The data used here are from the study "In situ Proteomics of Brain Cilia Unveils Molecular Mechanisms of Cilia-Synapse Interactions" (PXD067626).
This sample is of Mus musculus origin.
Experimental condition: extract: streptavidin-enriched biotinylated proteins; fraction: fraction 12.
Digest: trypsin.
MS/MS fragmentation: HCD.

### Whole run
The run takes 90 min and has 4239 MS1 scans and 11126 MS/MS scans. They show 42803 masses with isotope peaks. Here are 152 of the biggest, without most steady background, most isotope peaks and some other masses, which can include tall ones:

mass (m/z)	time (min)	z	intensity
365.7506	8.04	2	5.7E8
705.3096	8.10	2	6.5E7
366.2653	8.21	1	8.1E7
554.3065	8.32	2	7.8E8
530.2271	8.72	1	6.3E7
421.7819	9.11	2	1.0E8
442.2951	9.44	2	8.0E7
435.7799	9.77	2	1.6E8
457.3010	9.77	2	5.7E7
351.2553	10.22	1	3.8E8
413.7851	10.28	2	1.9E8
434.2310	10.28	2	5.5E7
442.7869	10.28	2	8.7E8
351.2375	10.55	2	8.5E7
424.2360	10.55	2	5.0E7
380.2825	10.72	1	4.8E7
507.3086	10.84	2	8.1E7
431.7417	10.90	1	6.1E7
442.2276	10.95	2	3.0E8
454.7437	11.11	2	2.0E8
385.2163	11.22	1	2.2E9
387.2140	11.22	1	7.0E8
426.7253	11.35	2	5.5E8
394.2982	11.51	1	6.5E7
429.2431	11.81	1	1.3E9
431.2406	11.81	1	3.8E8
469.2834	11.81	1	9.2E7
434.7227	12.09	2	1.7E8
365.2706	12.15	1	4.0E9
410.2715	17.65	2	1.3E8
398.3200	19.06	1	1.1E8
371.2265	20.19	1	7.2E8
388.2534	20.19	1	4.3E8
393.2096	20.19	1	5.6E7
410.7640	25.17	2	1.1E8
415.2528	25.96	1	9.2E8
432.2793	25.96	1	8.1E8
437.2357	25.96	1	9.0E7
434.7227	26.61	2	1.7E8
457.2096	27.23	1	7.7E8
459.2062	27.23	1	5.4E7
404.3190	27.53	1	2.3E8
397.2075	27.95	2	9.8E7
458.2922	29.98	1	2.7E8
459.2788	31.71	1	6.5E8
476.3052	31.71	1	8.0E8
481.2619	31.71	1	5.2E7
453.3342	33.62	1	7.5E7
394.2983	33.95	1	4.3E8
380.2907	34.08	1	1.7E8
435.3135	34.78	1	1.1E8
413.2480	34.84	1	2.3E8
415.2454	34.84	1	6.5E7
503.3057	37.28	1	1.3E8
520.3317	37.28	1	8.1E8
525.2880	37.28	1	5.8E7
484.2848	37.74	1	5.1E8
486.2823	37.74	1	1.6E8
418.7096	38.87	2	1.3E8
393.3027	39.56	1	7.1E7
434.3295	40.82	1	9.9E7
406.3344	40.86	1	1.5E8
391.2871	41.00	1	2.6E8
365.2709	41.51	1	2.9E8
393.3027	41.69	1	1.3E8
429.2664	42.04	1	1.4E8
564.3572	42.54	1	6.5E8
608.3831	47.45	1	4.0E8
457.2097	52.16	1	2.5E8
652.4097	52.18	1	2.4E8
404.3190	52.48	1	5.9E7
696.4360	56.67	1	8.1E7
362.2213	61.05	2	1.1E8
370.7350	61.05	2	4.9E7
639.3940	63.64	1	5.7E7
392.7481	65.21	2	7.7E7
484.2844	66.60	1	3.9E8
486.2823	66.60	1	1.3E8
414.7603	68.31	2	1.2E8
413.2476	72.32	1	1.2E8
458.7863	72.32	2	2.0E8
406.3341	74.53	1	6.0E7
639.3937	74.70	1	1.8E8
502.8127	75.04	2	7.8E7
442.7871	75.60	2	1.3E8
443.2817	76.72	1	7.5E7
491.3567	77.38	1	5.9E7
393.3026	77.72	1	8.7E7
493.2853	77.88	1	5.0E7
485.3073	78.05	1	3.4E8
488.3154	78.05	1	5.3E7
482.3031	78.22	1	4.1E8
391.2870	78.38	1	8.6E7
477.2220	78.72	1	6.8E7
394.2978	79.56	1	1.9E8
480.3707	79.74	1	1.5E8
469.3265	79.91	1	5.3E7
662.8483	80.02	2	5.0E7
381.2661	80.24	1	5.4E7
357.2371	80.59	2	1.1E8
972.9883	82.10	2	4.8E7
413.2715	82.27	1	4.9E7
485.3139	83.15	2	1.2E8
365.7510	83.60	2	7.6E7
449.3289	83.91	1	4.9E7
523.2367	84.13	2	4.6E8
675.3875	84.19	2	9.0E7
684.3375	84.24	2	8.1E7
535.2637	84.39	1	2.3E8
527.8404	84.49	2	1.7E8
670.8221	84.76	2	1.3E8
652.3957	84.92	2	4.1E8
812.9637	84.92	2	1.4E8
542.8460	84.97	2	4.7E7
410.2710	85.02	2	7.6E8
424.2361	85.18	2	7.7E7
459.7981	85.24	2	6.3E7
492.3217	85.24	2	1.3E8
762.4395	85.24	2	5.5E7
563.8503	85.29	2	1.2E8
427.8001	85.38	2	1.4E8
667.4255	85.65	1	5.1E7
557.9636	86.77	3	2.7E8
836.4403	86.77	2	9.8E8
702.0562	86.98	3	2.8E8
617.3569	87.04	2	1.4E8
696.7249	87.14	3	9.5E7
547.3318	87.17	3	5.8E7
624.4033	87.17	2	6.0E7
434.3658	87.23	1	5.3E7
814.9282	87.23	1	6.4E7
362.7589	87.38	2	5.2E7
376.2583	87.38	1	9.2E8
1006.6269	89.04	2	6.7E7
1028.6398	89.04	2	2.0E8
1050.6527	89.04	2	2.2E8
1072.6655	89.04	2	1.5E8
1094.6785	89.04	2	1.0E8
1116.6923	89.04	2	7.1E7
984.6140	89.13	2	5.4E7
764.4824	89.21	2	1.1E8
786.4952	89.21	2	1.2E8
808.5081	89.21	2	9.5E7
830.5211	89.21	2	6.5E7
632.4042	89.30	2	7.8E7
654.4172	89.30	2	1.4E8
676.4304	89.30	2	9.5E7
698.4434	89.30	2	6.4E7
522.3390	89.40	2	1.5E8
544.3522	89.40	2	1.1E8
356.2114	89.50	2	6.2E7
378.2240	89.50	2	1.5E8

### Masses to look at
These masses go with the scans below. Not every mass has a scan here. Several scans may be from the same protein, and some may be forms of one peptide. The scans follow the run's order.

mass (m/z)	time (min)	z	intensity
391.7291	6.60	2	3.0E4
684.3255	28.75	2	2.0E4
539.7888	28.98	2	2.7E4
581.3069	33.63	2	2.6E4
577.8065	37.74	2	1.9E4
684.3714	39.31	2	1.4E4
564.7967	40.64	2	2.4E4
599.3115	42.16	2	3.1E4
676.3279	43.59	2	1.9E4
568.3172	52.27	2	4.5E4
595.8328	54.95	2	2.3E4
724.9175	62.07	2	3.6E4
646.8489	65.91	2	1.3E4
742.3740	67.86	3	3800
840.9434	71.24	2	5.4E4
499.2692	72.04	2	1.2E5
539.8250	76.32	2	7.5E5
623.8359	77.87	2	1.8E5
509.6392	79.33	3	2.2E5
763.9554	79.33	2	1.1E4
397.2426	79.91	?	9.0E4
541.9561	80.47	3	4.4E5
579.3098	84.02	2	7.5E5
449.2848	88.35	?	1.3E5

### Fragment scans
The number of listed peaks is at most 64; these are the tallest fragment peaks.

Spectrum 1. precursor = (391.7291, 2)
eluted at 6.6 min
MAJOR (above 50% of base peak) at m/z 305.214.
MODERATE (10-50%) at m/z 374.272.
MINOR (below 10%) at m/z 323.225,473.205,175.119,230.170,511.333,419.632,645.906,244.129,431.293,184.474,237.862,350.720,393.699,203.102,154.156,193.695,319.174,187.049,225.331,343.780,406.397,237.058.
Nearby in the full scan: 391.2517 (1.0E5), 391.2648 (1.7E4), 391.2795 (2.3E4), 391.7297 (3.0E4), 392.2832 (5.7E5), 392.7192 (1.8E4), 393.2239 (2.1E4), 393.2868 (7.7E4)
Peak annotations: none made
First choice: no peptide assigned

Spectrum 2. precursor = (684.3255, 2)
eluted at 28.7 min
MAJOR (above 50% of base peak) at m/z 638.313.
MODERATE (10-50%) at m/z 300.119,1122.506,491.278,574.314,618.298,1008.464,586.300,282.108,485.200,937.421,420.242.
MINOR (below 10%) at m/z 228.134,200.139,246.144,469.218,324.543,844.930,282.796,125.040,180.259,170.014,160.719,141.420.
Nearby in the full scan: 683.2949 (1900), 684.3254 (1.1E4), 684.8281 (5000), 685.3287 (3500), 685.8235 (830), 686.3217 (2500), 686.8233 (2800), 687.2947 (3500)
Peak annotations: 246.144 -> y2 | 420.242 -> b1 | 491.278 -> b2 | 638.313 -> b3 | 937.421 -> b6 | 1008.464 -> b7 | 1122.506 -> b8 | 228.134 -> y2-18 | 574.314 -> b3-64 | 282.108 -> internal-PSD-18 | 300.119 -> internal-PSD | 485.200 -> internal-PSDAN
First choice: [+304.2071]-DAM[+15.9949]PSDANLN
How sure: firm, 99%
From: Protein phosphatase 3 catalytic subunit alpha (Ppp3ca, P63328)

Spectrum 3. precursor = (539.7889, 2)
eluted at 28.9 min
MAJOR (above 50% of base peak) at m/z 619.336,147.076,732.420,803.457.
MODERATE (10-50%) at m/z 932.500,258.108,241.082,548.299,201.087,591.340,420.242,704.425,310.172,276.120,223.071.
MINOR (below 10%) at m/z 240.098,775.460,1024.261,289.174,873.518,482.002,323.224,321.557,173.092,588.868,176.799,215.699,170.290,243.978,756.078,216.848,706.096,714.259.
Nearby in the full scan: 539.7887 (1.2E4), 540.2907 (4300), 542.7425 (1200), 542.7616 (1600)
Peak annotations: 147.076 -> y1 | 276.120 -> y2 | 420.242 -> b1 | 548.299 -> b2 | 619.336 -> b3 | 732.420 -> b4 | 803.457 -> b5 | 932.500 -> b6 | 258.108 -> y2-18 | 591.340 -> a3 | 704.425 -> a4 | 775.460 -> a5 | 173.092 -> internal-AE-28 | 201.087 -> internal-AE
First choice: [+304.2071]-DQALAEQ
How sure: firm, 99%
From: Methylmalonyl-CoA mutase, mitochondrial (Mmut, P16332)

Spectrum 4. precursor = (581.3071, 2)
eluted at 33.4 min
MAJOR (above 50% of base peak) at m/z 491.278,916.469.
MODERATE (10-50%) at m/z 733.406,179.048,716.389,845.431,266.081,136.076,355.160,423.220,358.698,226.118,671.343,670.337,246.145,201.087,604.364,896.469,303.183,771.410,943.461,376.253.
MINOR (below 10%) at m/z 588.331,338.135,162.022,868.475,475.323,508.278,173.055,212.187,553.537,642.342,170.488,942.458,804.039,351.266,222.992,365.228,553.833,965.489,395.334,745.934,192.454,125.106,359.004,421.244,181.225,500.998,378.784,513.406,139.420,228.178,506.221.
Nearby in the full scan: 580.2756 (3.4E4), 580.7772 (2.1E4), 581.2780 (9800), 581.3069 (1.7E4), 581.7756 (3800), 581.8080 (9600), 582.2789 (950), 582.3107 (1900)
Peak annotations: 246.145 -> y2 | 376.253 -> b1 | 491.278 -> b2 | 588.331 -> b3 | 716.389 -> b4 | 845.431 -> b5 | 916.469 -> b6 | 355.160 -> internal-PQE
First choice: [+304.2071]-ADPQEAIN
How sure: firm, 98%
From: Beta-soluble NSF attachment protein (Napb, P28663) (or a close relative)

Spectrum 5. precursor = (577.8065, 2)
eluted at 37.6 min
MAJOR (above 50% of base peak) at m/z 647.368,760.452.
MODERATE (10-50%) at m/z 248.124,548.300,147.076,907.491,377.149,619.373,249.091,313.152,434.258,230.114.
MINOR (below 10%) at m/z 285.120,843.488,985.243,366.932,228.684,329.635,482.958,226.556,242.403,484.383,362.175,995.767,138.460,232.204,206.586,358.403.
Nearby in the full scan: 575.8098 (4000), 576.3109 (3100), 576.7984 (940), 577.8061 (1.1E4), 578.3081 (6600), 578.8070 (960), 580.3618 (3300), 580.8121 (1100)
Peak annotations: 147.076 -> y1 | 248.124 -> y2 | 434.258 -> b1 | 548.300 -> b2 | 647.368 -> b3 | 760.452 -> b4 | 907.491 -> b5 | 230.114 -> y2-18 | 377.149 -> y3-18 | 843.488 -> b5-64 | 619.373 -> a3 | 249.091 -> internal-M[+15.9949]T | 362.175 -> internal-IM[+15.9949]T
First choice: [+304.2071]-ENVIM[+15.9949]TQ
How sure: firm, 99%
From: Serine/threonine-protein phosphatase 2A 65 kDa regulatory subunit A alpha isoform (Ppp2r1a, Q76MZ3)

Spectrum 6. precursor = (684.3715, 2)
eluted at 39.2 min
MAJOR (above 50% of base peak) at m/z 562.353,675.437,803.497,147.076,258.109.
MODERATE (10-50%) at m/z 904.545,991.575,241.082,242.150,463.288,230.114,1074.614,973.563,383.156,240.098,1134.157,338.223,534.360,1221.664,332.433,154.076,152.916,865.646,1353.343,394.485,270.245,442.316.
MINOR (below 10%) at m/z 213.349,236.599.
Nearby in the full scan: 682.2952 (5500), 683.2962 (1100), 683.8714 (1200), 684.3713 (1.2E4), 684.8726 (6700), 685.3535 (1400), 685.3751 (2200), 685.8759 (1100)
Peak annotations: 147.076 -> y1 | 463.288 -> b2 | 562.353 -> b3 | 675.437 -> b4 | 803.497 -> b5 | 904.545 -> b6 | 991.575 -> b7 | 1221.664 -> b9 | 258.109 -> y2-18 | 973.563 -> b7-18 | 1074.614 -> b8-18 | 534.360 -> a3 | 230.114 -> internal-QT | 242.150 -> internal-IQ
First choice: [+304.2071]-TGVIQTSTEQ
How sure: firm, 99%
From: Microtubule-associated protein 2 (Map2, P20357)

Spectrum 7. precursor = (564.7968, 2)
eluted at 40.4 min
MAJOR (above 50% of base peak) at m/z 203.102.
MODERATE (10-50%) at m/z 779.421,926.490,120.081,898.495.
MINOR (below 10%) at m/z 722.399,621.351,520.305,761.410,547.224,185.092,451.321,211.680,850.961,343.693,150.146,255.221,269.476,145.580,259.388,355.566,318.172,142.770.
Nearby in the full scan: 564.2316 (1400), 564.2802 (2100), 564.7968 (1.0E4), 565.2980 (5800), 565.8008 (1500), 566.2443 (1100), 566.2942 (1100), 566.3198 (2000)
Peak annotations: 203.102 -> y2 | 520.305 -> b2 | 621.351 -> b3 | 722.399 -> b4 | 779.421 -> b5 | 926.490 -> b6 | 185.092 -> y2-18 | 761.410 -> b5-18 | 898.495 -> a6 | 120.081 -> imm(F)
First choice: [+304.2071]-SQTTGFPS
How sure: firm, 99%
From: Protein phosphatase 3 catalytic subunit alpha (Ppp3ca, P63328) (or a close relative)

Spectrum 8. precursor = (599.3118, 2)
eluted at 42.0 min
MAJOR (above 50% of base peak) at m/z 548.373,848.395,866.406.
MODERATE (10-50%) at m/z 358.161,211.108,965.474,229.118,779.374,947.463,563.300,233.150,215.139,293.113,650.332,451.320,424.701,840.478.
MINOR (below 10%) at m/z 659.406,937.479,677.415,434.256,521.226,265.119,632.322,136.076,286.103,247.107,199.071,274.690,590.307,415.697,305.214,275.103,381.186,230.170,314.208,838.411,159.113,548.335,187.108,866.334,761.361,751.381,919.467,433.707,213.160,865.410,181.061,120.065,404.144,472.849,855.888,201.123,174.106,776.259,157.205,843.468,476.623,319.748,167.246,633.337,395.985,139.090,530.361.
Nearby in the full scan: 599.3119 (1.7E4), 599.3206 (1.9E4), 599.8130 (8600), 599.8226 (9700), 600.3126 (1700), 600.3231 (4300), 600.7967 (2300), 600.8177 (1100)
Peak annotations: 120.065 -> y1 | 233.150 -> y2 | 434.256 -> b1 | 563.300 -> b2 | 650.332 -> b3 | 779.374 -> b4 | 866.406 -> b5 | 965.474 -> b6 | 215.139 -> y2-18 | 314.208 -> y3-18 | 632.322 -> b3-18 | 761.361 -> b4-18 | 848.395 -> b5-18 | 947.463 -> b6-18 | 751.381 -> a4 | 838.411 -> a5 | 937.479 -> a6 | 590.307 -> precursor-18^2+ | 159.113 -> internal-SV-28 | 187.108 -> internal-SV | 213.160 -> internal-VL | 305.214 -> tag ion
First choice: [+304.2071]-EESESVLT
How sure: firm, 99%
From: Protein phosphatase 3 catalytic subunit alpha (Ppp3ca, P63328) (or a close relative)

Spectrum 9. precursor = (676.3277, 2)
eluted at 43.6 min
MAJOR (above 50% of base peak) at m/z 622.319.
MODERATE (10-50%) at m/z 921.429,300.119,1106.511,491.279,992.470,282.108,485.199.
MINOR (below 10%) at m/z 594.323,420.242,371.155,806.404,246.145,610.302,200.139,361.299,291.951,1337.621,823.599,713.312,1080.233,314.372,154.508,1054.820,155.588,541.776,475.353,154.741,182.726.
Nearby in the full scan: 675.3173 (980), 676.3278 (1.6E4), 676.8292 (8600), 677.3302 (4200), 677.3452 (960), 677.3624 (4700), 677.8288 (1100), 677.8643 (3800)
Against scan 2, this peptide measures about 16.00 Da lighter. Recurring here: that scan's b1, b2 and y2. Shifted by that mass: scan 2's b3 to 622.319, b6 to 921.429, b7 to 992.470, b8 to 1106.511.
Peak annotations: 246.145 -> y2 | 420.242 -> b1 | 491.279 -> b2 | 622.319 -> b3 | 806.404 -> b5 | 921.429 -> b6 | 992.470 -> b7 | 1106.511 -> b8 | 713.312 -> y7-17 | 594.323 -> a3 | 282.108 -> internal-PSD-18 | 300.119 -> internal-PSD | 371.155 -> internal-PSDA | 485.199 -> internal-PSDAN
First choice: [+304.2071]-DAMPSDANLN
How sure: firm, 99%
From: Protein phosphatase 3 catalytic subunit alpha (Ppp3ca, P63328)

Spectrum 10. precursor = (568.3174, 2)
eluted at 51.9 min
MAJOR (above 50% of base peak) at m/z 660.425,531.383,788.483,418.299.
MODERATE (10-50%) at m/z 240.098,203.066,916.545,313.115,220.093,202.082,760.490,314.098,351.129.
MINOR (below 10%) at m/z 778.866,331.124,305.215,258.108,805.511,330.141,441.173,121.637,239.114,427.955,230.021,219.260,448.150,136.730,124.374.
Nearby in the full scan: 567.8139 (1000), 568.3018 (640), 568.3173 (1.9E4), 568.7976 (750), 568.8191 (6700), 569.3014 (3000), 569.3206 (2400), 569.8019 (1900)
Peak annotations: 220.093 -> y2 | 418.299 -> b1 | 531.383 -> b2 | 660.425 -> b3 | 788.483 -> b4 | 916.545 -> b5 | 202.082 -> y2-18 | 203.066 -> y2-17 | 330.141 -> y3-18 | 331.124 -> y3-17 | 760.490 -> a4 | 240.098 -> internal-EQ-18 | 258.108 -> internal-EQ | 305.215 -> tag ion
First choice: [+304.2071]-ILEQQNS
How sure: firm, 98%
From: Septin-7 (Septin7, O55131)

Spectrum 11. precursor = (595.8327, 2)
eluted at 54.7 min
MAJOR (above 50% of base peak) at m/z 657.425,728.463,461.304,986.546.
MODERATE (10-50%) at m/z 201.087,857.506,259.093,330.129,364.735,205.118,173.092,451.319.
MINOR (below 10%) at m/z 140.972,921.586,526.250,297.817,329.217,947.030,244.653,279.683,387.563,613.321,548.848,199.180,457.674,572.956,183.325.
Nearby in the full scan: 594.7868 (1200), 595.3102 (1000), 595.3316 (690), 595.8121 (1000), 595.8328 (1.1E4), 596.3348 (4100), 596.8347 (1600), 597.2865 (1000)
Peak annotations: 205.118 -> y2 | 461.304 -> b2 | 657.425 -> b4 | 728.463 -> b5 | 857.506 -> b6 | 986.546 -> b7 | 173.092 -> internal-AE-28 | 201.087 -> internal-AE | 259.093 -> internal-EE | 330.129 -> internal-AEE | 526.250 -> internal-PVAEE
First choice: [+304.2071]-GVPVAEEVS
How sure: firm, 99%
From: AP-3 complex subunit delta-1 (Ap3d1, O54774)

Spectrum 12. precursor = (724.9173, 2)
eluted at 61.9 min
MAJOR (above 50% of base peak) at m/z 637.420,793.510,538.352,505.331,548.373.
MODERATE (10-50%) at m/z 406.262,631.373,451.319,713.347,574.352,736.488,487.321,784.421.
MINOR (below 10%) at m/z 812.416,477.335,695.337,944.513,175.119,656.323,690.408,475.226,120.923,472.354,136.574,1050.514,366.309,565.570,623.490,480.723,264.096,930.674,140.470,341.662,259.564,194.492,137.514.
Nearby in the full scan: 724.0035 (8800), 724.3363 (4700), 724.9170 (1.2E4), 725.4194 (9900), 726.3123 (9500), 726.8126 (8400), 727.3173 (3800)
Peak annotations: 451.319 -> y1 | 538.352 -> y2 | 637.420 -> y3 | 736.488 -> y4 | 793.510 -> y5 | 944.513 -> y6 | 406.262 -> b1 | 505.331 -> b2 | 656.323 -> b3 | 713.347 -> b4 | 812.416 -> b5 | 487.321 -> b2-18 | 695.337 -> b4-18 | 477.335 -> a2 | 784.421 -> a5
First choice: [+304.2071]-TVC[+47.9847]GVVSK[+304.2071]
How sure: good, 90%
From: Hexokinase-1 (Hk1, P17710)

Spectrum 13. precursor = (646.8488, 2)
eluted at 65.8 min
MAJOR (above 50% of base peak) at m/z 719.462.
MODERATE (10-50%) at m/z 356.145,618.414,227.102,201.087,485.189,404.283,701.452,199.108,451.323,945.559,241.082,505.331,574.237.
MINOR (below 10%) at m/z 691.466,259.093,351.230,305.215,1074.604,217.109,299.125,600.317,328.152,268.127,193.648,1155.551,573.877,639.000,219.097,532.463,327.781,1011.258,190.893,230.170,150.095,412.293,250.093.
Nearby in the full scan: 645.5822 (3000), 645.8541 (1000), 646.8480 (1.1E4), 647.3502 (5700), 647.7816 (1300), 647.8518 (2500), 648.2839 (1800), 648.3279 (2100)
Peak annotations: 219.097 -> y2 | 574.237 -> y5 | 404.283 -> b1 | 505.331 -> b2 | 618.414 -> b3 | 719.462 -> b4 | 945.559 -> b6 | 1074.604 -> b7 | 201.087 -> y2-18 | 701.452 -> b4-18 | 691.466 -> a4 | 199.108 -> internal-TP | 227.102 -> internal-PE | 241.082 -> internal-EE-18 | 259.093 -> internal-EE | 328.152 -> internal-TPE | 356.145 -> internal-PEE | 485.189 -> internal-PEEE | 305.215 -> tag ion
First choice: [+304.2071]-VTLTPEEEA
How sure: firm, 99%
From: L-lactate dehydrogenase A chain (Ldha, P06151)

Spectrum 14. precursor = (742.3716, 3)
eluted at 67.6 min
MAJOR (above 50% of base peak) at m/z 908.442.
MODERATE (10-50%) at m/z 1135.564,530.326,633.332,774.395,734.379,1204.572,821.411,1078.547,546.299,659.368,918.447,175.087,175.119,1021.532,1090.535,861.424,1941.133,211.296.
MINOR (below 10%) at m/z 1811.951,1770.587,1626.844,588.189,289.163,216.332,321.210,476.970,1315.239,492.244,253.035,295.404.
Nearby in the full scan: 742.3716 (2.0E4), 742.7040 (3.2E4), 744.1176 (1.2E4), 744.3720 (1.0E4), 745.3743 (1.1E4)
Peak annotations: 175.119 -> y1 | 289.163 -> y2 | 546.299 -> y5 | 633.332 -> y6 | 734.379 -> y7 | 821.411 -> y8 | 908.442 -> y9 | 1021.532 -> y10 | 1078.547 -> y11 | 1135.564 -> y12 | 530.326 -> b2 | 659.368 -> b3 | 774.395 -> b4 | 861.424 -> b5 | 918.447 -> b6 | 1090.535 -> b8 | 1204.572 -> b10
First choice: [+304.2071]-PQEDSGTAGGISSTSASVNR
How sure: firm, 99%
From: E3 ubiquitin-protein ligase UBR4 (Ubr4, A2AN08)

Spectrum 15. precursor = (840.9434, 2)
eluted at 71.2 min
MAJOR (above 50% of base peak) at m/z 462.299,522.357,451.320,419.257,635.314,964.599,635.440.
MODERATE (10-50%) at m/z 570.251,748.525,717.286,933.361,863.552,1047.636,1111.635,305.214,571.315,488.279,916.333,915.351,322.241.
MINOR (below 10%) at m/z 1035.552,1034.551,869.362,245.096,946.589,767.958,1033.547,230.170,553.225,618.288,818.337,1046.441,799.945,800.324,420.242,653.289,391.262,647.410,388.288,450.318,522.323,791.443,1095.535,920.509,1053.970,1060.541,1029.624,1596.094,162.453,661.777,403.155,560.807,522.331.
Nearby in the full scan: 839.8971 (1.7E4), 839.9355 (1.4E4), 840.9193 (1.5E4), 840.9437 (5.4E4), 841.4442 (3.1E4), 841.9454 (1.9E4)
Peak annotations: 451.320 -> y1 | 522.357 -> y2 | 635.440 -> y3 | 748.525 -> y4 | 863.552 -> y5 | 964.599 -> y6 | 1111.635 -> y7 | 419.257 -> b1 | 570.251 -> b2 | 717.286 -> b3 | 818.337 -> b4 | 933.361 -> b5 | 1046.441 -> b6 | 946.589 -> y6-18 | 1047.636 -> y7-64 | 553.225 -> b2-17 | 653.289 -> b3-64 | 800.324 -> b4-18 | 869.362 -> b5-64 | 915.351 -> b5-18 | 916.333 -> b5-17 | 1095.535 -> b7-64 | 391.262 -> a1 | 305.214 -> tag ion
First choice: [+304.2071]-NC[+47.9847]M[+15.9949]TDLLAK[+304.2071]
How sure: good, 90%
From: Receptor expression-enhancing protein 5 (Reep5, Q60870)

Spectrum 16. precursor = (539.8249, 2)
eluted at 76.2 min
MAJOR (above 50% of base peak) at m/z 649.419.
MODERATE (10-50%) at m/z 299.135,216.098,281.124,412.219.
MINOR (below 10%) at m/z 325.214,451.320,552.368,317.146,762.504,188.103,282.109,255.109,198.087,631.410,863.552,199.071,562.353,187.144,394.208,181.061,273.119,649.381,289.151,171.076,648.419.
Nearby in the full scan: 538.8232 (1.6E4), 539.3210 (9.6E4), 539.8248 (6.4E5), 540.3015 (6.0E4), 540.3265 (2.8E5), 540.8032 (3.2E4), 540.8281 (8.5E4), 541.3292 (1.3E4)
Peak annotations: 451.320 -> y1 | 552.368 -> y2 | 649.419 -> y3 | 762.504 -> y4 | 863.552 -> y5 | 216.098 -> b2 | 317.146 -> b3 | 631.410 -> y3-18 | 198.087 -> b2-18 | 199.071 -> b2-17 | 299.135 -> b3-18 | 412.219 -> b4-18 | 188.103 -> a2 | 289.151 -> a3
First choice: NTTIPTK[+304.2071]
How sure: firm, 99%
From: Heat shock cognate 71 kDa protein (Hspa8, P63017) (or a close relative)

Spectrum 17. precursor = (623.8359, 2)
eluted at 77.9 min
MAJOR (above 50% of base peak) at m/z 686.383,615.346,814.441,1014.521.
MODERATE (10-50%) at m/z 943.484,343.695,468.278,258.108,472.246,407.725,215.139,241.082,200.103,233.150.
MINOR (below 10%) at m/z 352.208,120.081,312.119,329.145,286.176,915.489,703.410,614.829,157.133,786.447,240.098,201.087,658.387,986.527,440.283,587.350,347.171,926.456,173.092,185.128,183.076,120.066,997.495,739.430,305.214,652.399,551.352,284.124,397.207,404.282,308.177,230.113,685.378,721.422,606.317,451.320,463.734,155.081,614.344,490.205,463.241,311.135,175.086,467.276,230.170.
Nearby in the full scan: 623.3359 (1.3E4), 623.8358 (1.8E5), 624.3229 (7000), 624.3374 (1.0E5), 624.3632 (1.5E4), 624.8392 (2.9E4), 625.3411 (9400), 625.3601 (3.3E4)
Peak annotations: 120.066 -> y1 | 233.150 -> y2 | 468.278 -> b1 | 615.346 -> b2 | 686.383 -> b3 | 814.441 -> b4 | 943.484 -> b5 | 1014.521 -> b6 | 215.139 -> y2-18 | 286.176 -> y3-18 | 926.456 -> b5-17 | 997.495 -> b6-17 | 440.283 -> a1 | 587.350 -> a2 | 658.387 -> a3 | 786.447 -> a4 | 915.489 -> a5 | 986.527 -> a6 | 614.829 -> precursor-18^2+ | 157.133 -> internal-AL-28 | 173.092 -> internal-EA-28 | 183.076 -> internal-EA-18 | 185.128 -> internal-AL | 200.103 -> internal-AQ | 201.087 -> internal-EA | 230.113 -> internal-QE-28 | 240.098 -> internal-QE-18 | 258.108 -> internal-QE | 311.135 -> internal-AQE-18 | 329.145 -> internal-AQE | 347.171 -> internal-FAQ | 120.081 -> imm(F) | 305.214 -> tag ion
First choice: [+304.2071]-YFAQEALT
How sure: firm, 99%
From: Serine/threonine-protein phosphatase 2A 65 kDa regulatory subunit A alpha isoform (Ppp2r1a, Q76MZ3)

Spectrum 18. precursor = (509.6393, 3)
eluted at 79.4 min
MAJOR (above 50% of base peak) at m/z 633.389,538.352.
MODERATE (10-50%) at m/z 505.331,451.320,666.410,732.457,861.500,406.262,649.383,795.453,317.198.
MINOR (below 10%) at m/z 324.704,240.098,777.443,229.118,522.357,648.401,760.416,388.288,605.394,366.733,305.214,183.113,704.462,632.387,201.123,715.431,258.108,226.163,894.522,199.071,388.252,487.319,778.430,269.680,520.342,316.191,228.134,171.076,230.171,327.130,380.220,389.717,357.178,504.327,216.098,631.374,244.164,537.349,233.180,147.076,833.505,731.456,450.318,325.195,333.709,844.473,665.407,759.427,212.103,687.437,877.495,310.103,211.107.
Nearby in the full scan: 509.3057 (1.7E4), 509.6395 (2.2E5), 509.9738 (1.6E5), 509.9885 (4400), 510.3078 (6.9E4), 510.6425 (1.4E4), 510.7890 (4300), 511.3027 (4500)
Peak annotations: 451.320 -> y1 | 226.163 -> y1^2+ | 538.352 -> y2 | 269.680 -> y2^2+ | 666.410 -> y3 | 333.709 -> y3^2+ | 795.453 -> y4 | 894.522 -> y5 | 406.262 -> b1 | 505.331 -> b2 | 633.389 -> b3 | 732.457 -> b4 | 861.500 -> b5 | 520.342 -> y2-18 | 648.401 -> y3-18 | 649.383 -> y3-17 | 324.704 -> y3-18^2+ | 325.195 -> y3-17^2+ | 777.443 -> y4-18 | 778.430 -> y4-17 | 389.717 -> y4-17^2+ | 877.495 -> y5-17 | 487.319 -> b2-18 | 715.431 -> b4-17 | 844.473 -> b5-17 | 605.394 -> a3 | 704.462 -> a4 | 833.505 -> a5 | 201.123 -> internal-VE-28 | 211.107 -> internal-VE-18 | 216.098 -> internal-QS | 228.134 -> internal-VQ | 229.118 -> internal-VE | 240.098 -> internal-EQ-18 | 258.108 -> internal-EQ | 357.178 -> internal-QVE | 305.214 -> tag ion
First choice: [+304.2071]-TVQVEQSK[+304.2071]
How sure: firm, 99%
From: Septin-7 (Septin7, O55131)

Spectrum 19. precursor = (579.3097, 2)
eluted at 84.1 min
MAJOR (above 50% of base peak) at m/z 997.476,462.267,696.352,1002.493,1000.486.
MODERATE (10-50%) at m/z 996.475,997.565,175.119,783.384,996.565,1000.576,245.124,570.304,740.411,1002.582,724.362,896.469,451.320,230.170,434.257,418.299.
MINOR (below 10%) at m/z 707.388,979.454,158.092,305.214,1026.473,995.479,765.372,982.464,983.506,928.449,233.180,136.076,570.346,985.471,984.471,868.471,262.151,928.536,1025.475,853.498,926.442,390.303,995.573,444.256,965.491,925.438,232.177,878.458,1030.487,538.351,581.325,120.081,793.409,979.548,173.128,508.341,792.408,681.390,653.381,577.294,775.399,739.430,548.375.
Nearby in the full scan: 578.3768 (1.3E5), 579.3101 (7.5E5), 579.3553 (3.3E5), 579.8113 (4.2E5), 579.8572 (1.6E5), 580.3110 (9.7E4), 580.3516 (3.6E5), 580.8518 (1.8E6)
Peak annotations: 175.119 -> y1 | 262.151 -> y2 | 462.267 -> y4 | 577.294 -> y5 | 724.362 -> y6 | 434.257 -> b1 | 581.325 -> b2 | 696.352 -> b3 | 783.384 -> b4 | 896.469 -> b5 | 983.506 -> b6 | 158.092 -> y1-17 | 245.124 -> y2-17 | 444.256 -> y4-18 | 765.372 -> b4-18 | 878.458 -> b5-18 | 965.491 -> b6-18 | 868.471 -> a5 | 570.304 -> precursor-18^2+ | 120.081 -> imm(F) | 305.214 -> tag ion
First choice: [+304.2071]-EFDSISR
How sure: firm, 99%
From: Beta-soluble NSF attachment protein (Napb, P28663)

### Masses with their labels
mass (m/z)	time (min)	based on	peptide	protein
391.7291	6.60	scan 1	unlabelled	-
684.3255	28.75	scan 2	[+304.2071]-DAM[+15.9949]PSDANLN	Ppp3ca
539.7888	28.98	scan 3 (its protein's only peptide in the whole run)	[+304.2071]-DQALAEQ	Mmut (rests on one peptide)
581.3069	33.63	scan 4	[+304.2071]-ADPQEAIN	Napb (or a close relative)
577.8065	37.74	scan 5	[+304.2071]-ENVIM[+15.9949]TQ	Ppp2r1a
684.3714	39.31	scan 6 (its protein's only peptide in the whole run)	[+304.2071]-TGVIQTSTEQ	Map2 (rests on one peptide)
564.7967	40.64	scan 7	[+304.2071]-SQTTGFPS	Ppp3ca (or a close relative)
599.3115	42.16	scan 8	[+304.2071]-EESESVLT	Ppp3ca (or a close relative)
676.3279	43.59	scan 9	[+304.2071]-DAMPSDANLN	Ppp3ca
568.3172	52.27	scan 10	[+304.2071]-ILEQQNS	Septin7
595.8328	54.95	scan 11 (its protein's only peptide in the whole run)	[+304.2071]-GVPVAEEVS	Ap3d1 (rests on one peptide)
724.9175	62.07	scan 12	[+304.2071]-TVC[+47.9847]GVVSK[+304.2071]	Hk1
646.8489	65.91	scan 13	[+304.2071]-VTLTPEEEA	Ldha
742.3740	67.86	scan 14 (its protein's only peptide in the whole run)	[+304.2071]-PQEDSGTAGGISSTSASVNR	Ubr4 (rests on one peptide)
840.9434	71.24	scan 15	[+304.2071]-NC[+47.9847]M[+15.9949]TDLLAK[+304.2071]	Reep5
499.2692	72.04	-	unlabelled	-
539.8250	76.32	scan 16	NTTIPTK[+304.2071]	Hspa8 (or a close relative)
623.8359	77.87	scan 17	[+304.2071]-YFAQEALT	Ppp2r1a
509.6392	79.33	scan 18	[+304.2071]-TVQVEQSK[+304.2071]	Septin7
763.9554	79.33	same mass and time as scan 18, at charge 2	[+304.2071]-TVQVEQSK[+304.2071]	Septin7
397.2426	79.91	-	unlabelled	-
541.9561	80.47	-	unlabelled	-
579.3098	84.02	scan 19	[+304.2071]-EFDSISR	Napb
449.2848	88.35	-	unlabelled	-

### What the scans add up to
- Scans 2, 7, 8 and 9: 3 peptides of Protein phosphatase 3 catalytic subunit alpha (Ppp3ca, P63328). These scans cover residues 294-301, 415-422 and 488-497 of its 521 residues. 2 of the peptides could also come from a close relative.
- Scans 4 and 19: 2 peptides of Beta-soluble NSF attachment protein (Napb, P28663). These scans cover residues 95-102 and 265-271 of its 298 residues. 1 of the peptides could also come from a close relative.
- Scans 5 and 17: 2 peptides of Serine/threonine-protein phosphatase 2A 65 kDa regulatory subunit A alpha isoform (Ppp2r1a, Q76MZ3). These scans cover residues 319-325 and 577-584 of its 589 residues.
- Scans 10 and 18: 2 peptides of Septin-7 (Septin7, O55131). These scans cover residues 89-96 and 416-422 of its 436 residues.